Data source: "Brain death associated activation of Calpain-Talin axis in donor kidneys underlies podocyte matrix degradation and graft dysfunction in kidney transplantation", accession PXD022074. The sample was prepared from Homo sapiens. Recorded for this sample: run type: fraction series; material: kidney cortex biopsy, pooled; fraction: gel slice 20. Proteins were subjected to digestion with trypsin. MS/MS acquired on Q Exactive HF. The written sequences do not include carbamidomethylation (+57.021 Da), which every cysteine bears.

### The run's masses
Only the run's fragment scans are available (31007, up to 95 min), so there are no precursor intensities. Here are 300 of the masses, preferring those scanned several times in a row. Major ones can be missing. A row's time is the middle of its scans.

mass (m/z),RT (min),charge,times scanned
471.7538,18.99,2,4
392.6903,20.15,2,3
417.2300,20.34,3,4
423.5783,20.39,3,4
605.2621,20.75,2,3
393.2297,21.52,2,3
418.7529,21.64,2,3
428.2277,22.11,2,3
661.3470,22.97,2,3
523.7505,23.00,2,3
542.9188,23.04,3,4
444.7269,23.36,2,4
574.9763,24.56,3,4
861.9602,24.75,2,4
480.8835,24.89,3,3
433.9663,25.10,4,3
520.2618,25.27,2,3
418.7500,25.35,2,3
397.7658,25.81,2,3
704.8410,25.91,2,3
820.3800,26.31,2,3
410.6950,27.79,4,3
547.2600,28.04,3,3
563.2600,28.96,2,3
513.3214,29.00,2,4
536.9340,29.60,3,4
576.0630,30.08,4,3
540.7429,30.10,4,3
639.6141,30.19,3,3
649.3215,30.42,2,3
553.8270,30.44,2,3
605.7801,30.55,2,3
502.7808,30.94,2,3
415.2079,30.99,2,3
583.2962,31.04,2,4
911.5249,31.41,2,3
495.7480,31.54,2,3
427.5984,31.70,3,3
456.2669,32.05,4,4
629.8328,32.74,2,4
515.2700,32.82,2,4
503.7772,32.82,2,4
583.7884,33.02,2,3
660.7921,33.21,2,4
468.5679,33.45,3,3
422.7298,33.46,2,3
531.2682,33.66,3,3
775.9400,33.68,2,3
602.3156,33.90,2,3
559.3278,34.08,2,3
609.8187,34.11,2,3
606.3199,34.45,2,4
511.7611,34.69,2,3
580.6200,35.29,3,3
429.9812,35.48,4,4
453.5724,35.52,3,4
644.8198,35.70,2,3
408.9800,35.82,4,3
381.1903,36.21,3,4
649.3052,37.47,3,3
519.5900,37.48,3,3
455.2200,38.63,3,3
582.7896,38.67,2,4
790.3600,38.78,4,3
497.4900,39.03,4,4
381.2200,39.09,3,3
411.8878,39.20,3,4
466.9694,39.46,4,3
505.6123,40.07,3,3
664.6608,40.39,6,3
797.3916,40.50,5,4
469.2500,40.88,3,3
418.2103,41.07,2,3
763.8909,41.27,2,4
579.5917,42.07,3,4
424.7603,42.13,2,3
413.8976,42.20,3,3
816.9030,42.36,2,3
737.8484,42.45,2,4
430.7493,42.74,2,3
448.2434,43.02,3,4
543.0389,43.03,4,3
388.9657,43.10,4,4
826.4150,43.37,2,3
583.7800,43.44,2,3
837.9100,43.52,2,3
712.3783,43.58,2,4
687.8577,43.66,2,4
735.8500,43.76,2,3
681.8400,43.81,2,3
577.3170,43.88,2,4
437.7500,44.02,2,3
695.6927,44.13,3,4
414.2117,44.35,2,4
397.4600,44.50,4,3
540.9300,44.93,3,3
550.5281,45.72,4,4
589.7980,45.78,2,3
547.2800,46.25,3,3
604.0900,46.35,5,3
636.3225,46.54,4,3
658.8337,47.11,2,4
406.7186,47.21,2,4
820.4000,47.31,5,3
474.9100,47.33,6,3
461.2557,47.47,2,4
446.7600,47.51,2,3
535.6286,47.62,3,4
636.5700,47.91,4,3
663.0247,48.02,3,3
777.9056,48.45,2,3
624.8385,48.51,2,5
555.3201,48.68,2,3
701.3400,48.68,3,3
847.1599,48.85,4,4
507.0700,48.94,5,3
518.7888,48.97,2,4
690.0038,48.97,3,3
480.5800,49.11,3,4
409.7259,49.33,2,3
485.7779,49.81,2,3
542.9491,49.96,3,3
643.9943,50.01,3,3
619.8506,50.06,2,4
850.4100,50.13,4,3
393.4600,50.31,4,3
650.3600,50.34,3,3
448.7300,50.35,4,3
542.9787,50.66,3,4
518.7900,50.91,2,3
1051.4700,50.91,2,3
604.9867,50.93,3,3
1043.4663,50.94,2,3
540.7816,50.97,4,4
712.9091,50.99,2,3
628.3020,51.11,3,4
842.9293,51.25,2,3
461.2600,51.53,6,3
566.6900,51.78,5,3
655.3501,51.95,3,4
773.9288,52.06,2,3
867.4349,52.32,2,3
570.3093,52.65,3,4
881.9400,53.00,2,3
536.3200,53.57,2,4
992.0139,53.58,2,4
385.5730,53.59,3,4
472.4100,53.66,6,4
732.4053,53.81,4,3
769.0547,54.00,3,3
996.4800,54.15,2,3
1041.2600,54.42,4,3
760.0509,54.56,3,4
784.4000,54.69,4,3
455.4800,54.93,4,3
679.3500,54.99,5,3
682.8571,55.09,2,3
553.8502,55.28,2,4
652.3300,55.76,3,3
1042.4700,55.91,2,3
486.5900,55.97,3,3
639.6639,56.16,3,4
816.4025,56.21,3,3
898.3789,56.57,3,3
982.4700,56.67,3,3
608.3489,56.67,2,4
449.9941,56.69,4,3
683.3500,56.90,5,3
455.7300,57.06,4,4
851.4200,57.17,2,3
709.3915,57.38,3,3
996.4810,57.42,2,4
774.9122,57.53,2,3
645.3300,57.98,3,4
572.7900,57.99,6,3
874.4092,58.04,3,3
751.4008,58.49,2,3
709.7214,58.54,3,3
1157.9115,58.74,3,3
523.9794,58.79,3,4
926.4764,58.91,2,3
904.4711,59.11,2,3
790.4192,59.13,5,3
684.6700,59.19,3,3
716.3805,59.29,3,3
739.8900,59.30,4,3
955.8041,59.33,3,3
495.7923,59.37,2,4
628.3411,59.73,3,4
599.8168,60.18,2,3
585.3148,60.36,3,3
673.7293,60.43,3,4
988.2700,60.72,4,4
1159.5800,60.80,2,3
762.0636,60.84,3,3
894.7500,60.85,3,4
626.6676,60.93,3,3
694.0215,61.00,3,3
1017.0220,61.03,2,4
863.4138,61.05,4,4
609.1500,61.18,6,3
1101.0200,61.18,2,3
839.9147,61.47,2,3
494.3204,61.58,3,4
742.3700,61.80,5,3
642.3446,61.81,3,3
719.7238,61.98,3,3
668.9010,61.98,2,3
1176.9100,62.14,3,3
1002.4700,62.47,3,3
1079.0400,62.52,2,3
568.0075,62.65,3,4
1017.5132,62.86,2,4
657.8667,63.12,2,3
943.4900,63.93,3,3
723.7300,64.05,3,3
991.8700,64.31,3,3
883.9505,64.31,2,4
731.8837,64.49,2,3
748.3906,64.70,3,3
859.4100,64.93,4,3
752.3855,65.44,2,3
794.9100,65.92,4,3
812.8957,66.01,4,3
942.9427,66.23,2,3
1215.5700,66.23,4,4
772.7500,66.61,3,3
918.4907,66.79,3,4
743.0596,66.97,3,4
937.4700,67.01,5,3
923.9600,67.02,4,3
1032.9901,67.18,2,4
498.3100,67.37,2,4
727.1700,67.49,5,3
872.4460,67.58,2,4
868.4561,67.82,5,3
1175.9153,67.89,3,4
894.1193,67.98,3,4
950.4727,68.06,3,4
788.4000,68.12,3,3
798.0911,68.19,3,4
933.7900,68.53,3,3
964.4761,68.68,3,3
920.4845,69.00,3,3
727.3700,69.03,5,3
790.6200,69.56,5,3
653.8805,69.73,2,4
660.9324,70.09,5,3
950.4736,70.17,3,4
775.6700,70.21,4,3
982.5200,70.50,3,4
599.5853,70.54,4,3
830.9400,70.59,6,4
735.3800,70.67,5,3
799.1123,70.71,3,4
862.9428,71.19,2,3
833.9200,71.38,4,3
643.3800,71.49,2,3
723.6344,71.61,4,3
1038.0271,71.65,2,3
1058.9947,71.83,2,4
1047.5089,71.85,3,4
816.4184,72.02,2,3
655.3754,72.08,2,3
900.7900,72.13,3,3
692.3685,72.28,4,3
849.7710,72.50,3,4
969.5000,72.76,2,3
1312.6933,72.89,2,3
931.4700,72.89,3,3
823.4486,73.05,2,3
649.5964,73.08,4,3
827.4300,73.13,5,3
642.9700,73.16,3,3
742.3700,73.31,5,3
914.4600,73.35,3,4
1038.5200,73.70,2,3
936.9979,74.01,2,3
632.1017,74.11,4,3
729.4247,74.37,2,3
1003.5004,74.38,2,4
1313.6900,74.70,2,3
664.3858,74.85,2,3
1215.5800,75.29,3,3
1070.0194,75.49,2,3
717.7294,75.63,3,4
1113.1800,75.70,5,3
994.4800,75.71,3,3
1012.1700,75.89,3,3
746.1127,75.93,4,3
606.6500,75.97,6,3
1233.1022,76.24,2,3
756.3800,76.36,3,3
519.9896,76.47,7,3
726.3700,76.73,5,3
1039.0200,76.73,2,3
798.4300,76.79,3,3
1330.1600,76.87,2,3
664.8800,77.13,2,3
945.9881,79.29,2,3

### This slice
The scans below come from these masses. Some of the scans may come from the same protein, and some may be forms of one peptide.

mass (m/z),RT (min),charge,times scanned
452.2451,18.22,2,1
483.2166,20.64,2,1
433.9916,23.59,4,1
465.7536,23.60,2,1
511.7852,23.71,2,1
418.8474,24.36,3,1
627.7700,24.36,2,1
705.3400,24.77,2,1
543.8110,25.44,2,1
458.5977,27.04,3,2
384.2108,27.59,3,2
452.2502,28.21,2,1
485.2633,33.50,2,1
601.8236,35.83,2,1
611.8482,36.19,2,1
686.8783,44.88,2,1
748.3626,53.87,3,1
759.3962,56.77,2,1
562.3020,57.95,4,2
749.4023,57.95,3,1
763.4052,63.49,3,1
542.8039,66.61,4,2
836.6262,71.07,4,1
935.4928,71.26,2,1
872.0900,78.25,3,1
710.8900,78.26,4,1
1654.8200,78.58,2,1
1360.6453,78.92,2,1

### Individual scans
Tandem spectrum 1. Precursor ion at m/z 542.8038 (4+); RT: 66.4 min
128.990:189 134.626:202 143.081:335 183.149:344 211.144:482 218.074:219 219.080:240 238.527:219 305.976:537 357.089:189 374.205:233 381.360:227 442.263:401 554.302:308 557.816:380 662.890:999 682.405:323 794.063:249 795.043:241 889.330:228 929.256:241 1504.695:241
Peak identities: 554.302 y4; 682.405 y5 +K; 557.816 y9++; 662.890 y11++ +PL; 442.263 y11+++; 219.080 b2 +SM; 374.205 int(PLY)
Plausible peptides:
  SMLDQLGVPLYAVVKEHIR | 90%
From: Peroxiredoxin-like 2A (PRXL2A, Q9BRX8)

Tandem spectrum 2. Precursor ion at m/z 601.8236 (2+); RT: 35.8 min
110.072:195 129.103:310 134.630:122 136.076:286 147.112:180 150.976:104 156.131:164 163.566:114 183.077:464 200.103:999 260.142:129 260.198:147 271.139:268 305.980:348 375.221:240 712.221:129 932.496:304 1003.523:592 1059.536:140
Peak identities: 147.112 y1 +K; 260.198 y2 +L; 375.221 y3 +D; 932.496 y9; 1003.523 y10 +A; 200.103 b2 +AQ; 271.139 b3 +A; 129.103 y1-H2O; 183.077 b2-NH3
Plausible peptides:
  AQASLNSGVDLK | 90%
From: MOB kinase activator 3B (MOB3B, Q86TA1)

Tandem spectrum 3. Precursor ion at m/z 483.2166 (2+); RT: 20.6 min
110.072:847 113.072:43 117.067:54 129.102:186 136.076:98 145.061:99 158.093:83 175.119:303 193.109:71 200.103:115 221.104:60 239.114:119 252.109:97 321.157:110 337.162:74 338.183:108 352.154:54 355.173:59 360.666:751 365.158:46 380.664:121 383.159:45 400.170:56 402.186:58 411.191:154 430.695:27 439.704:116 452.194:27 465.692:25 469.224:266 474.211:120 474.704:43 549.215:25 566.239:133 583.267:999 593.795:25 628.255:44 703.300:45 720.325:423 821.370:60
Peak identities: 175.119 y1 +R; 338.183 y2 +Y; 469.224 y3 +M; 583.267 y4 +N; 720.325 y5 +H; 360.666 y5++; 821.370 y6 +T; 411.191 y6++; 439.704 y7++ +G; 145.061 b2 +SG; 628.255 b6; 158.093 y1-NH3; 321.157 y2-NH3; 452.194 y3-NH3; 566.239 y4-NH3; 703.300 y5-NH3; 352.154 y5-NH3++; 402.186 y6-H2O++; 430.695 y7-H2O++; 365.158 b4-H2O; 117.067 a2; 474.211 prec-H2O++; 474.704 prec-NH3++; 221.104 int(TH-H2O); 239.114 int(TH); 252.109 int(HN); 110.072 immonium H; 136.076 immonium Y
Plausible peptides:
  SGTHNMYR | 99%
From: Large ribosomal subunit protein eL20 (RPL18A, Q02543)

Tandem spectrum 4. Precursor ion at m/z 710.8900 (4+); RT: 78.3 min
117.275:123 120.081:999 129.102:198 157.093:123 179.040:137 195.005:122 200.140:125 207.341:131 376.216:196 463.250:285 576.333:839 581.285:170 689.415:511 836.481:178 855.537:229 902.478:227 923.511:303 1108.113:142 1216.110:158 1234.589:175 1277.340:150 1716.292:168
Peak identities: 376.216 y4; 463.250 y5 +S; 576.333 y6 +L; 689.415 y7 +I; 836.481 y8 +F; 923.511 y9 +S; 1234.589 b12; 902.478 b18++; 129.102 y1-H2O; 200.140 y2-H2O; 120.081 immonium F
Plausible peptides:
  LTADAKFESGDVKATVAVLSFILSSAAK at M+1 | 90%
From: COMM domain-containing protein 4 (COMMD4, Q9H0A8)

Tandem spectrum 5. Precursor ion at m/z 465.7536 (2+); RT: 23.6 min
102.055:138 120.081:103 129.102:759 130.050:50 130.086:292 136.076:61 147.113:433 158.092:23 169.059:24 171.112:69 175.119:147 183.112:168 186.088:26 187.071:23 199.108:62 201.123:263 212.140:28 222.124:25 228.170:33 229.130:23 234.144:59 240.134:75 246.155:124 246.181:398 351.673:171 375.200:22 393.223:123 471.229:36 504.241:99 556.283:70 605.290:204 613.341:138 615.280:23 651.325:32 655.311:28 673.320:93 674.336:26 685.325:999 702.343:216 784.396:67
Peak identities: 147.113 y1 +K; 246.181 y2 +V; 130.050 b1 +[Acetyl]-S; 187.071 b2 +G; 471.229 b4 +QR; 685.325 b6 +VD; 784.396 b7 +V; 129.102 y1-H2O; 130.086 y1-NH3; 228.170 y2-H2O; 169.059 b2-H2O; 102.055 a1; 158.092 int(GQ-CO); 186.088 int(GQ)
Plausible peptides:
  [Acetyl]-SGQRVDVK | 98%
From: Ras-related protein Rab-24 (RAB24, Q969Q5)

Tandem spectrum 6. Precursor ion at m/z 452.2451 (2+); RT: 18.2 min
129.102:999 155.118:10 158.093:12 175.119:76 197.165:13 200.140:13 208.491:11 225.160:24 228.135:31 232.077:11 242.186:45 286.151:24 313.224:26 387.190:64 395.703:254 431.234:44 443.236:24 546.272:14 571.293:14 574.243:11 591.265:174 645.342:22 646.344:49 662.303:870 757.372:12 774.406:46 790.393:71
Peak identities: 175.119 y1 +R; 431.234 y3 +QQ; 591.265 y4 +C; 662.303 y5 +A; 790.393 y6 +K; 395.703 y6++; 242.186 b2 +LK; 313.224 b3 +A; 158.093 y1-NH3; 286.151 y2-NH3; 574.243 y4-NH3; 387.190 y6-NH3++; 225.160 b2-NH3; 443.236 prec-H2O++; 200.140 int(KA)
Plausible peptides:
  LKACQQR | 99%
From: NADH dehydrogenase [ubiquinone] 1 beta subcomplex subunit 10 (NDUFB10, O96000)

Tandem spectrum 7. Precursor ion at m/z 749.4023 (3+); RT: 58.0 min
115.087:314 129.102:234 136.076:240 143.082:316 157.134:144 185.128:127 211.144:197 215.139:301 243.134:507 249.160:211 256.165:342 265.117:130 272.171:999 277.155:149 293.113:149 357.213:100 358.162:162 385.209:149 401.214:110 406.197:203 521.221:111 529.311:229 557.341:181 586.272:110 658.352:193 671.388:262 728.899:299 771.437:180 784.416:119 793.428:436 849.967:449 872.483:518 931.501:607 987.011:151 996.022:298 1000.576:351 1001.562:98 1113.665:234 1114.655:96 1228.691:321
Peak identities: 272.171 y2 +PR; 401.214 y3 +E; 529.311 y4 +K; 658.352 y5 +E; 771.437 y6 +L; 872.483 y7 +T; 1000.576 y8 +K; 1113.665 y9 +L; 557.341 y9++; 1228.691 y10 +D; 671.388 y11++ +I; 728.899 y12++ +D; 793.428 y13++ +E; 849.967 y14++ +L; 931.501 y15++ +Y; 996.022 y16++ +E; 143.082 b2 +AA; 256.165 b3 +L; 385.209 b4 +E; 784.416 y13-H2O++; 987.011 y16-H2O++; 115.087 a2; 357.213 a4; 157.134 int(AL-CO); 185.128 int(AL); 215.139 int(TL); 243.134 int(LE); 249.160 int(YL-CO); 265.117 int(EY-CO); 277.155 int(YL); 293.113 int(EY); 358.162 int(LED); 406.197 int(LEY); 521.221 int(YLED); 136.076 immonium Y
Plausible peptides:
  AALEYLEDIDLKTLEKEPR | 99%
From: Peroxiredoxin-like 2A (PRXL2A, Q9BRX8)

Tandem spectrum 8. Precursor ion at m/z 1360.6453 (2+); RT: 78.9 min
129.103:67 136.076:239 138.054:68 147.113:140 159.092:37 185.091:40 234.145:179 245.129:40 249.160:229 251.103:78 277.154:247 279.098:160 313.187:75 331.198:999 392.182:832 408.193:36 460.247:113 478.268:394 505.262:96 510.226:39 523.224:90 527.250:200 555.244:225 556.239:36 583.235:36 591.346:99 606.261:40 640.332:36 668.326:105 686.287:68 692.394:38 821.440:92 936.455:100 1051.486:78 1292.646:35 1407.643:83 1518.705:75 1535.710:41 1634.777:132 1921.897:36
Peak identities: 147.113 y1 +K; 234.145 y2 +S; 331.198 y3 +P; 478.268 y4 +F; 591.346 y5 +L; 692.394 y6 +T; 821.440 y7 +E; 936.455 y8 +D; 1051.486 y9 +D; 1292.646 y11 +QL; 1407.643 y12 +D; 1535.710 y13 +Q; 1634.777 y14 +V; 1921.897 y16 +TW; 277.154 b2 +YI; 392.182 b3 +D; 555.244 b4 +Y; 668.326 b5 +L; 129.103 y1-H2O; 313.187 y3-H2O; 460.247 y4-H2O; 1518.705 y13-NH3; 249.160 a2; 527.250 a4; 640.332 a5; 185.091 int(PS); 245.129 int(LM); 251.103 int(DY-CO); 279.098 int(DY); 408.193 int(YLM); 505.262 int(IDYL); 523.224 int(DYLM); 136.076 immonium Y; 159.092 immonium W
Plausible peptides:
  YIDYLMTWVQDQLDDETLFPSK | 99%
From: MOB kinase activator 1A (MOB1A, Q9H8S9) (or a close relative)

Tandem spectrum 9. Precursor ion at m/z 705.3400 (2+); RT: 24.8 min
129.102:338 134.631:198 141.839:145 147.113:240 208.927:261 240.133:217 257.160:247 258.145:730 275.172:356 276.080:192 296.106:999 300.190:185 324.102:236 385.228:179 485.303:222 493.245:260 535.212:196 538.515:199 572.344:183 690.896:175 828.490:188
Peak identities: 147.113 y1 +K; 275.172 y2 +Q; 485.303 y4 +PL; 572.344 y5 +S; 828.490 y7 +KQ; 324.102 b2 +CY; 129.102 y1-H2O; 257.160 y2-H2O; 258.145 y2-NH3; 296.106 a2
Plausible peptides:
  CYEEKQSPLQK | 99%
From: COMM domain-containing protein 4 (COMMD4, Q9H0A8)

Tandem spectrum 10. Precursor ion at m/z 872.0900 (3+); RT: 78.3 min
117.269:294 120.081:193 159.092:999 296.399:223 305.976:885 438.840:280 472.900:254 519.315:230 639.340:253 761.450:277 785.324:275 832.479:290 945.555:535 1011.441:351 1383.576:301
Peak identities: 519.315 y5; 761.450 y7 +EI; 832.479 y8 +A; 945.555 y9 +L; 1011.441 b8; 785.324 b12++; 120.081 immonium F; 159.092 immonium W
Plausible peptides:
  FRFCGDLDCPDWVLAEISTLAK at M+1 | 90%
From: COMM domain-containing protein 4 (COMMD4, Q9H0A8)

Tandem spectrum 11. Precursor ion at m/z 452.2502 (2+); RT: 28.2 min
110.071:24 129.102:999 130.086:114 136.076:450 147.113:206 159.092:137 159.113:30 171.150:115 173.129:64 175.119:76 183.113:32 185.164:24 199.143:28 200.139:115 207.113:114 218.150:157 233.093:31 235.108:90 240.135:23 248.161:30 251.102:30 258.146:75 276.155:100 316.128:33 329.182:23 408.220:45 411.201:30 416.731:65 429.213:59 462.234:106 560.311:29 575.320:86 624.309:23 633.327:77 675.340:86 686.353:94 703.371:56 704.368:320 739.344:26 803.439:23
Peak identities: 147.113 y1 +K; 276.155 y2 +E; 462.234 y3 +W; 575.320 y4 +L; 704.368 y5 +E; 416.731 y6++ +K; 200.139 b2 +AK; 329.182 b3 +E; 129.102 y1-H2O; 130.086 y1-NH3; 258.146 y2-H2O; 686.353 y5-H2O; 408.220 y6-NH3++; 183.113 b2-NH3; 411.201 int(ELW-H2O); 429.213 int(ELW); 159.092 immonium W
Plausible peptides:
  AKELWEK | 99%
From: Peroxiredoxin-like 2A (PRXL2A, Q9BRX8)

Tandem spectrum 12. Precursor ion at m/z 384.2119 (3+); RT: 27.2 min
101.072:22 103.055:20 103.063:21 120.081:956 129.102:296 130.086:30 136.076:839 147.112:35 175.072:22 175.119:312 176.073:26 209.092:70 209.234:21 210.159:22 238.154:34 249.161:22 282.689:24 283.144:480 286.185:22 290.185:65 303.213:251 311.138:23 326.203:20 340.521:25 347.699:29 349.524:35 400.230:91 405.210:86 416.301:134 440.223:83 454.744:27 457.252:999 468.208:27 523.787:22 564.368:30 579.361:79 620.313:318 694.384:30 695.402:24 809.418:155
Peak identities: 175.119 y1 +R; 303.213 y2 +K; 416.301 y3 +I; 579.361 y4 +Y; 290.185 y4++; 694.384 y5 +D; 347.699 y5++; 809.418 y6 +D; 405.210 y6++; 454.744 y7++ +V; 286.185 y2-NH3; 136.076 immonium Y
Plausible peptides:
  NKVDDYIKR | 99%
From: NEDD8-conjugating enzyme UBE2F (UBE2F, Q969M7)

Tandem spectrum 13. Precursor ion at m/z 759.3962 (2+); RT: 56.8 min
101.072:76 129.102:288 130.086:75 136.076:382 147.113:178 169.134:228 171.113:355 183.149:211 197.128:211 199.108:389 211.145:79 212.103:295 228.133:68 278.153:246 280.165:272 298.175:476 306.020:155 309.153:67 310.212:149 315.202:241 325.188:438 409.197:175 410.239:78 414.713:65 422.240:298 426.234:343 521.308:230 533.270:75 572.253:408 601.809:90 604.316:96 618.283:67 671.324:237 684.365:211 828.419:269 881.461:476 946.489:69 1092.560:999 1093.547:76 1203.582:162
Peak identities: 147.113 y1 +K; 278.153 y2 +M; 409.197 y3 +M; 572.253 y4 +Y; 671.324 y5 +V; 881.461 y7 +PI; 1092.560 y9 +PN; 199.108 b2 +TP; 298.175 b3 +V; 426.234 b4 +Q; 129.102 y1-H2O; 130.086 y1-NH3; 1203.582 y10-NH3; 280.165 b3-H2O; 171.113 a2; 169.134 int(PV-CO); 183.149 int(PI-CO); 197.128 int(PV); 211.145 int(PI); 212.103 int(PN); 228.133 int(VQ); 309.153 int(PNP); 310.212 int(PIV); 325.188 int(PVQ); 422.240 int(PVQP); 521.308 int(PNPIV); 604.316 int(PIVYM); 101.072 immonium Q; 136.076 immonium Y
Plausible peptides:
  TPVQPNPIVYMMK | 99%
From: NADH dehydrogenase [ubiquinone] 1 beta subcomplex subunit 10 (NDUFB10, O96000)

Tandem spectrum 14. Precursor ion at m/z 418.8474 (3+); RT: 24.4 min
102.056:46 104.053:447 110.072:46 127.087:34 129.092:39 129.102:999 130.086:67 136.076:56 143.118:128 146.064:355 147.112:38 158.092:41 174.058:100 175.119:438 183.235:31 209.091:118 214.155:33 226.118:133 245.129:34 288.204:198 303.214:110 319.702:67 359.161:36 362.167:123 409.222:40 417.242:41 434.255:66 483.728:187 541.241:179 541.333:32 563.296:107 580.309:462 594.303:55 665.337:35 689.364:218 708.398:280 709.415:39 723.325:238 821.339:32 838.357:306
Peak identities: 175.119 y1 +R; 303.214 y2 +K; 434.255 y3 +M; 563.296 y4 +E; 723.325 y5 +C; 362.167 y5++; 838.357 y6 +D; 483.728 y7++ +K; 541.241 y8++ +D; 174.058 b1 +[Acetyl]-M; 209.091 b3++ +DK; 158.092 y1-NH3; 146.064 a1; 102.056 immonium E; 104.053 immonium M
Plausible peptides:
  [Acetyl]-MDKDCEMKR | 99%
From: Methylated-DNA--protein-cysteine methyltransferase (MGMT, P16455)

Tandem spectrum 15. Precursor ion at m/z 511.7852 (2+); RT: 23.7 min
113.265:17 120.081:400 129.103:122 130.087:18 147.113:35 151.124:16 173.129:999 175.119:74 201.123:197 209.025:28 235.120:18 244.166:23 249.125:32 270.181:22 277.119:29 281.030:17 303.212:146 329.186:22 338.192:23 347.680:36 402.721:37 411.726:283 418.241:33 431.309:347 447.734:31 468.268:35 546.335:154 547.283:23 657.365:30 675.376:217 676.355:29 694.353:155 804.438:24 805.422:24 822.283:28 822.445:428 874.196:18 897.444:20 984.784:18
Peak identities: 147.113 y1 +K; 303.212 y2 +R; 431.309 y3 +K; 546.335 y4 +D; 675.376 y5 +E; 338.192 y5++; 822.445 y6 +F; 411.726 y6++; 468.268 y7++ +L; 201.123 b2 +SL; 129.103 y1-H2O; 130.087 y1-NH3; 657.365 y5-H2O; 329.186 y5-H2O++; 804.438 y6-H2O; 805.422 y6-NH3; 402.721 y6-H2O++; 173.129 a2; 249.125 int(FE-CO); 277.119 int(FE); 120.081 immonium F
Plausible peptides:
  SLFEDKRK | 99%
From: Transmembrane emp24 domain-containing protein 5 (TMED5, Q9Y3A6)

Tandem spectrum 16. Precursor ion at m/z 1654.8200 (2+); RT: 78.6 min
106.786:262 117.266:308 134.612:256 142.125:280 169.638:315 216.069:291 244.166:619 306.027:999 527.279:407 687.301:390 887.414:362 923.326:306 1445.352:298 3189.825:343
Peak identities: 244.166 y2 +PK; 527.279 y5 +PAD; 687.301 y6 +C; 887.414 b8
Plausible peptides:
  ITDNDIQSLVLEIEGTNVSTTYITCPADPK at M+1 | 50%
  ITDNDIQSLVLEIEGTN[Deamidated]VSTTYITCPADPK | 5%
From: Cilia- and flagella-associated protein 20 (CFAP20, Q9Y6A4), if the peptide is right

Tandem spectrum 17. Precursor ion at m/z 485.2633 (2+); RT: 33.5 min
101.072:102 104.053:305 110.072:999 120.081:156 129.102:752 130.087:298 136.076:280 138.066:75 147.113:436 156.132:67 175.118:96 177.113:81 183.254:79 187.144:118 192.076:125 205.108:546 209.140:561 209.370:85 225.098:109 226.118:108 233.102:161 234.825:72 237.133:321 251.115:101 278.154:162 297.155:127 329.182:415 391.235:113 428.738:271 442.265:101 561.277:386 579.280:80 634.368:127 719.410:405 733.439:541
Peak identities: 147.113 y1 +K; 278.154 y2 +M; 391.235 y3 +I; 719.410 y6 +SIQ; 428.738 y7++ +H; 251.115 b2 +[Acetyl]-AH; 226.118 b4++ +SI; 579.280 b5 +Q; 129.102 y1-H2O; 130.087 y1-NH3; 233.102 b2-H2O; 561.277 b5-H2O; 225.098 int(HS); 329.182 int(SIQ); 442.265 int(SIQI); 101.072 immonium Q; 104.053 immonium M; 110.072 immonium H
Plausible peptides:
  [Acetyl]-AHSIQIMK | 85%
From: Large ribosomal subunit protein eL20 (RPL18A, Q02543)

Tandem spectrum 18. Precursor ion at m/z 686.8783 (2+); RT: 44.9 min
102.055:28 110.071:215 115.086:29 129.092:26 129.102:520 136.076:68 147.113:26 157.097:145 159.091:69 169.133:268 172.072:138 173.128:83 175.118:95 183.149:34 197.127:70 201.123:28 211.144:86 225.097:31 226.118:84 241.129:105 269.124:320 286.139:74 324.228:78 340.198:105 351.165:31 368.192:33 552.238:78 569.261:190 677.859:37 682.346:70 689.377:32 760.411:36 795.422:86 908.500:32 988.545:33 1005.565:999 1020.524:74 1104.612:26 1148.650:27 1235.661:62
Peak identities: 175.118 y1 +R; 569.261 y4 +PCH; 682.346 y5 +I; 795.422 y6 +L; 908.500 y7 +I; 1005.565 y8 +P; 172.072 b2 +GN; 269.124 b3 +P; 368.192 b4 +V; 552.238 y4-NH3; 988.545 y8-NH3; 351.165 b4-NH3; 241.129 a3; 340.198 a4; 169.133 int(PV-CO); 183.149 int(PI-CO); 197.127 int(PV); 211.144 int(PI); 324.228 int(PIL); 110.071 immonium H
Plausible peptides:
  GNPVPILIPCHR | 99%
From: Methylated-DNA--protein-cysteine methyltransferase (MGMT, P16455)

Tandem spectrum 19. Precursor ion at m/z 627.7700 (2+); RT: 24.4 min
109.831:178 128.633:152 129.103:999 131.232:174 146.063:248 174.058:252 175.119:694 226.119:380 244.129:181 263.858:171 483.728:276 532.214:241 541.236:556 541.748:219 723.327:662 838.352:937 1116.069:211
The same neutral mass as scan 14, in a different charge state and at about the same time. Shared peaks include that scan's b1, y1, y5, y6, y7++ and y8++.
Peak identities: 175.119 y1 +R; 723.327 y5; 838.352 y6 +D; 483.728 y7++ +K; 541.236 y8++ +D; 174.058 b1 +[Acetyl]-M; 532.214 b4 +DKD; 146.063 a1; 244.129 int(DK)
Plausible peptides:
  [Acetyl]-MDKDCEMKR | 98%
From: Methylated-DNA--protein-cysteine methyltransferase (MGMT, P16455)

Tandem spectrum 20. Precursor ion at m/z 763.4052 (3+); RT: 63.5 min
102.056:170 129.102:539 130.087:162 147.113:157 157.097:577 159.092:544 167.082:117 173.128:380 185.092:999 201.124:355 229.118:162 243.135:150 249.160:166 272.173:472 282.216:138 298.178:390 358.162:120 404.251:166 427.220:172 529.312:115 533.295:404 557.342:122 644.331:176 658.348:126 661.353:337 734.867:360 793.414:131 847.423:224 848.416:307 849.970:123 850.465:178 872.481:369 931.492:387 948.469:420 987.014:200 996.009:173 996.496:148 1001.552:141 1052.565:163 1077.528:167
Compared with scan 7, this peptide measures about 42.01 Da heavier. The peaks in common include scan 7's y4, y5, y7, y9++, y13++, y14++, y15++ and y16++. Moved by the same mass: scan 7's b2 to 185.092, b3 to 298.178, b4 to 427.220.
Peak identities: 272.173 y2 +PR; 529.312 y4 +KE; 658.348 y5 +E; 872.481 y7 +TL; 557.342 y9++ +LK; 793.414 y13++; 849.970 y14++ +L; 931.492 y15++ +Y; 996.009 y16++ +E; 1052.565 y17++ +L; 185.092 b2 +[Acetyl]-AA; 298.178 b3 +L; 427.220 b4 +E; 987.014 y16-H2O++; 167.082 b2-H2O; 157.097 a2; 201.124 int(DI-CO); 229.118 int(DI); 243.135 int(LE); 358.162 int(LED); 102.056 immonium E; 850.465 y14++ isotope
Plausible peptides:
  [Acetyl]-AALEYLEDIDLKTLEKEPR | 80%
From: Peroxiredoxin-like 2A (PRXL2A, Q9BRX8), if the peptide is right

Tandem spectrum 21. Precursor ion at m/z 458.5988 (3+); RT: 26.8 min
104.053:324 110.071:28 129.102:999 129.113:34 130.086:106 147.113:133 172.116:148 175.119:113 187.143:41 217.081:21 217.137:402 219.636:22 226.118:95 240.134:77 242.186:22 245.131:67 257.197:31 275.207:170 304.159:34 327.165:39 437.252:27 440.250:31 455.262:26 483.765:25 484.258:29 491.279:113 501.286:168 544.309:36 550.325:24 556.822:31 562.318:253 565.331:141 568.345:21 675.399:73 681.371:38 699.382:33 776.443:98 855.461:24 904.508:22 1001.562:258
Peak identities: 147.113 y1 +K; 275.207 y2 +K; 491.279 y4 +SE; 562.318 y5 +A; 675.399 y6 +L; 776.443 y7 +T; 904.508 y8 +Q; 1001.562 y9 +P; 501.286 y9++; 565.331 y10++ +K; 245.131 b2 +MI; 699.382 b6; 129.102 y1-H2O; 130.086 y1-NH3; 257.197 y2-H2O; 544.309 y5-H2O; 556.822 y10-NH3++; 681.371 b6-H2O; 217.137 a2; 217.081 int(SE); 226.118 int(PQ); 242.186 int(IK); 327.165 int(PQT); 440.250 int(PQTL); 455.262 int(KPQT); 104.053 immonium M
Plausible peptides:
  MIKPQTLASEKK | 99%
From: Peroxiredoxin-like 2A (PRXL2A, Q9BRX8)

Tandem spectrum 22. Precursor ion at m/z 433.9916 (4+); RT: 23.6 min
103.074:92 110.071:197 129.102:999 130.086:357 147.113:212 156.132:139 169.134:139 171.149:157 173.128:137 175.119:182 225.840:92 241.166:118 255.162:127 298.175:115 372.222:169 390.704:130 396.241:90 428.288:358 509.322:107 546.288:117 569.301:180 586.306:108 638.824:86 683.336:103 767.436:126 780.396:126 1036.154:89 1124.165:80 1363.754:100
Peak identities: 147.113 y1 +K; 372.222 y4 +PGA; 546.288 y6 +SS; 683.336 y7 +H; 780.396 y8 +P; 390.704 y8++; 129.102 y1-H2O; 130.086 y1-NH3; 509.322 b4-NH3; 255.162 b4-NH3++; 110.071 immonium H
Plausible peptides:
  KRLQVEQAPHSSPGAK | 90%
From: Guanosine-3',5'-bis(diphosphate) 3'-pyrophosphohydrolase MESH1 (HDDC3, Q8N4P3)

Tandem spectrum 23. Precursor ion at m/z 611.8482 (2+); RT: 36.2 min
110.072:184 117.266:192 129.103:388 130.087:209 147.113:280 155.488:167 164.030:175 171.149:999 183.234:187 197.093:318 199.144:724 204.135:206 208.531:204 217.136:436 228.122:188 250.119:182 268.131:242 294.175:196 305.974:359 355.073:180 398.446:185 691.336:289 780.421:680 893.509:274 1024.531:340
Peak identities: 147.113 y1 +K; 204.135 y2 +G; 780.421 y7; 893.509 y8 +L; 1024.531 y9 +M; 199.144 b2 +VV; 129.103 y1-H2O; 130.087 y1-NH3; 171.149 a2
Plausible peptides:
  VVMLGKEYVGK | 99%
From: Ras-related protein Rab-24 (RAB24, Q969Q5)

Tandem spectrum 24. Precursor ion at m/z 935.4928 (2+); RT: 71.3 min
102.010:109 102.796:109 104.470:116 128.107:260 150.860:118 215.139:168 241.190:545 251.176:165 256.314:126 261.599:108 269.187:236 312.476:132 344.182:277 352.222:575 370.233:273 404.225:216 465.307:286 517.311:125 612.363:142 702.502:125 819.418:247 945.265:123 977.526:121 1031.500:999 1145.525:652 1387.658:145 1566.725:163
Peak identities: 404.225 y3 +TQR; 517.311 y4 +I; 819.418 y7 +CAA; 1031.500 y9 +PD; 1145.525 y10 +N; 1387.658 y12 +EI; 269.187 b2 +[Acetyl]-LI; 370.233 b3 +T; 612.363 b5 +IE; 251.176 b2-H2O; 352.222 b3-H2O; 465.307 b4-H2O; 128.107 a1; 241.190 a2; 215.139 int(IT); 344.182 int(TIE)
Plausible peptides:
  [Acetyl]-LITIEINPDCAAITQR | 85%
From: Catechol O-methyltransferase (COMT, P21964)

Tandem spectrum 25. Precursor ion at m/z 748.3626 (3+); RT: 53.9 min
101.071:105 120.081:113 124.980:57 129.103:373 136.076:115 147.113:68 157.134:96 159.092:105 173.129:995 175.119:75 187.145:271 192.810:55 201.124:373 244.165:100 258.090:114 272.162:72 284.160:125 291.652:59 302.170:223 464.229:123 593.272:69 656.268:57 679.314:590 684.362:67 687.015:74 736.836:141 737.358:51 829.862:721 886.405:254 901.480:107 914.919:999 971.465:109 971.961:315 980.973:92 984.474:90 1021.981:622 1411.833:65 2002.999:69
Peak identities: 175.119 y1 +R; 464.229 y4 +AMS; 593.272 y5 +E; 679.314 y12++; 736.836 y13++ +D; 829.862 y14++ +W; 886.405 y15++ +I; 914.919 y16++ +G; 971.465 y17++ +L; 1021.981 y18++ +T; 201.124 b2 +TV; 302.170 b3 +T; 284.160 b3-H2O; 173.129 a2; 272.162 int(TLG); 136.076 immonium Y; 159.092 immonium W
Plausible peptides:
  TVTLGIWDTAGSERYEAMSR | 99%
From: Ras-related protein Rab-24 (RAB24, Q969Q5)

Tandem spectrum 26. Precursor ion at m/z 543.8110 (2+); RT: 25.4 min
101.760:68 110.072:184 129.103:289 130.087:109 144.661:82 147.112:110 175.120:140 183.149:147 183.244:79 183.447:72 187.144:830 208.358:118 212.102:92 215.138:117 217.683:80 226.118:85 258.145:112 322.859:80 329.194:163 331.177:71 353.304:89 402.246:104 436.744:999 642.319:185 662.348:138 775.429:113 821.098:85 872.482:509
Peak identities: none
Plausible peptides: no peptide assigned

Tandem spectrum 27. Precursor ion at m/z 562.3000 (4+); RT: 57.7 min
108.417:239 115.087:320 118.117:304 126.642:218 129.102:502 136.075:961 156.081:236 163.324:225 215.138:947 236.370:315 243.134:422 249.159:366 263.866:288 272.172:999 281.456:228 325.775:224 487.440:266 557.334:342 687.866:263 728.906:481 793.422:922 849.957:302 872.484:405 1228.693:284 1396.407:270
Same neutral mass as scan 7, in a different charge state and at about the same time. Recurring here: that scan's y2, y7, y9++, y10, y12++, y13++ and y14++.
Peak identities: 272.172 y2 +PR; 872.484 y7; 557.334 y9++ +LK; 1228.693 y10 +D; 728.906 y12++ +DI; 793.422 y13++ +E; 849.957 y14++ +L; 687.866 b12++; 115.087 a2; 215.138 int(TL); 243.134 int(LE); 136.075 immonium Y
Plausible peptides:
  AALEYLEDIDLKTLEKEPR | 90%
From: Peroxiredoxin-like 2A (PRXL2A, Q9BRX8)

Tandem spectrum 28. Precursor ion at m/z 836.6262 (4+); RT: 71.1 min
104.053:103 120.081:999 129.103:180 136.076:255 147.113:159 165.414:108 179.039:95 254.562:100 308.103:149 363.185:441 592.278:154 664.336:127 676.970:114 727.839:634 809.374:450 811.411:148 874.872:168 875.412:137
Peak identities: 147.113 y1 +K; 363.185 y3 +SE; 811.411 y7; 592.278 b11++; 727.839 b14++ +VGD; 809.374 b15++ +Y; 129.103 y1-H2O; 308.103 int(FC); 104.053 immonium M; 120.081 immonium F; 136.076 immonium Y
Plausible peptides:
  KSDGVHTVETEVGDYMFCFDNTFSTISEK | 60%
From: Transmembrane emp24 domain-containing protein 5 (TMED5, Q9Y3A6), if the peptide is right

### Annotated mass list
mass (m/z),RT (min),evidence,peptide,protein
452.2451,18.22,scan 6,LKACQQR,NDUFB10
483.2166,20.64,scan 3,SGTHNMYR,RPL18A
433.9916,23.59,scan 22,KRLQVEQAPHSSPGAK,HDDC3
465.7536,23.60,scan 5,[Acetyl]-SGQRVDVK,RAB24
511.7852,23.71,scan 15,SLFEDKRK,TMED5
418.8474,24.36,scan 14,[Acetyl]-MDKDCEMKR,MGMT
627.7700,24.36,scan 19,[Acetyl]-MDKDCEMKR,MGMT
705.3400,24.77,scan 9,CYEEKQSPLQK,COMMD4
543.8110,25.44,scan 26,unlabelled,-
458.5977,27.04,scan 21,MIKPQTLASEKK,PRXL2A
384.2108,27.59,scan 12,NKVDDYIKR,UBE2F
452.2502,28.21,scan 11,AKELWEK,PRXL2A
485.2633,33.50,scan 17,[Acetyl]-AHSIQIMK,RPL18A
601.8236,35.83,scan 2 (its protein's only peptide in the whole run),AQASLNSGVDLK,MOB3B (rests on one peptide)
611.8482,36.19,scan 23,VVMLGKEYVGK,RAB24
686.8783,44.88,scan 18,GNPVPILIPCHR,MGMT
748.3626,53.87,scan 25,TVTLGIWDTAGSERYEAMSR,RAB24
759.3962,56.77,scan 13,TPVQPNPIVYMMK,NDUFB10
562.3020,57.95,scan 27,AALEYLEDIDLKTLEKEPR,PRXL2A
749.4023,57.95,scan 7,AALEYLEDIDLKTLEKEPR,PRXL2A
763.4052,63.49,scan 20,[Acetyl]-AALEYLEDIDLKTLEKEPR (uncertain),"PRXL2A, if the peptide is right"
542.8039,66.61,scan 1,SMLDQLGVPLYAVVKEHIR,PRXL2A
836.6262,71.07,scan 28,KSDGVHTVETEVGDYMFCFDNTFSTISEK (uncertain),"TMED5, if the peptide is right"
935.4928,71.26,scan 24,[Acetyl]-LITIEINPDCAAITQR,COMT
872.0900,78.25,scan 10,FRFCGDLDCPDWVLAEISTLAK at M+1,COMMD4
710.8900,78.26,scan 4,LTADAKFESGDVKATVAVLSFILSSAAK at M+1,COMMD4
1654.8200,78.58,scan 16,ITDNDIQSLVLEIEGTNVSTTYITCPADPK at M+1 (uncertain),"CFAP20, if the peptide is right"
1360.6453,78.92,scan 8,YIDYLMTWVQDQLDDETLFPSK,MOB1A (or a close relative)

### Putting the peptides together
- Scans 1, 7, 11, 21 and 27: 4 peptides of Peroxiredoxin-like 2A (PRXL2A, Q9BRX8). These scans cover residues 44-62, 66-72, 100-118 and 218-229 of its 229 residues. Scan 20 may belong here too.
- Scans 3 and 17: 2 peptides of Large ribosomal subunit protein eL20 (RPL18A, Q02543). These scans cover residues 88-95 and 121-128 of its 176 residues.
- Scans 4, 9 and 10: 3 peptides of COMM domain-containing protein 4 (COMMD4, Q9H0A8). These scans cover residues 3-24, 54-81 and 109-119 of its 199 residues.
- Scans 5, 23 and 25: 3 peptides of Ras-related protein Rab-24 (RAB24, Q969Q5). These scans cover residues 2-20 and 56-75 of its 203 residues.
- Scans 6 and 13: 2 peptides of NADH dehydrogenase [ubiquinone] 1 beta subcomplex subunit 10 (NDUFB10, O96000). These scans cover residues 17-29 and 104-110 of its 172 residues.
- Scans 14, 18 and 19: 2 peptides of Methylated-DNA--protein-cysteine methyltransferase (MGMT, P16455). These scans cover residues 1-9 and 136-147 of its 207 residues.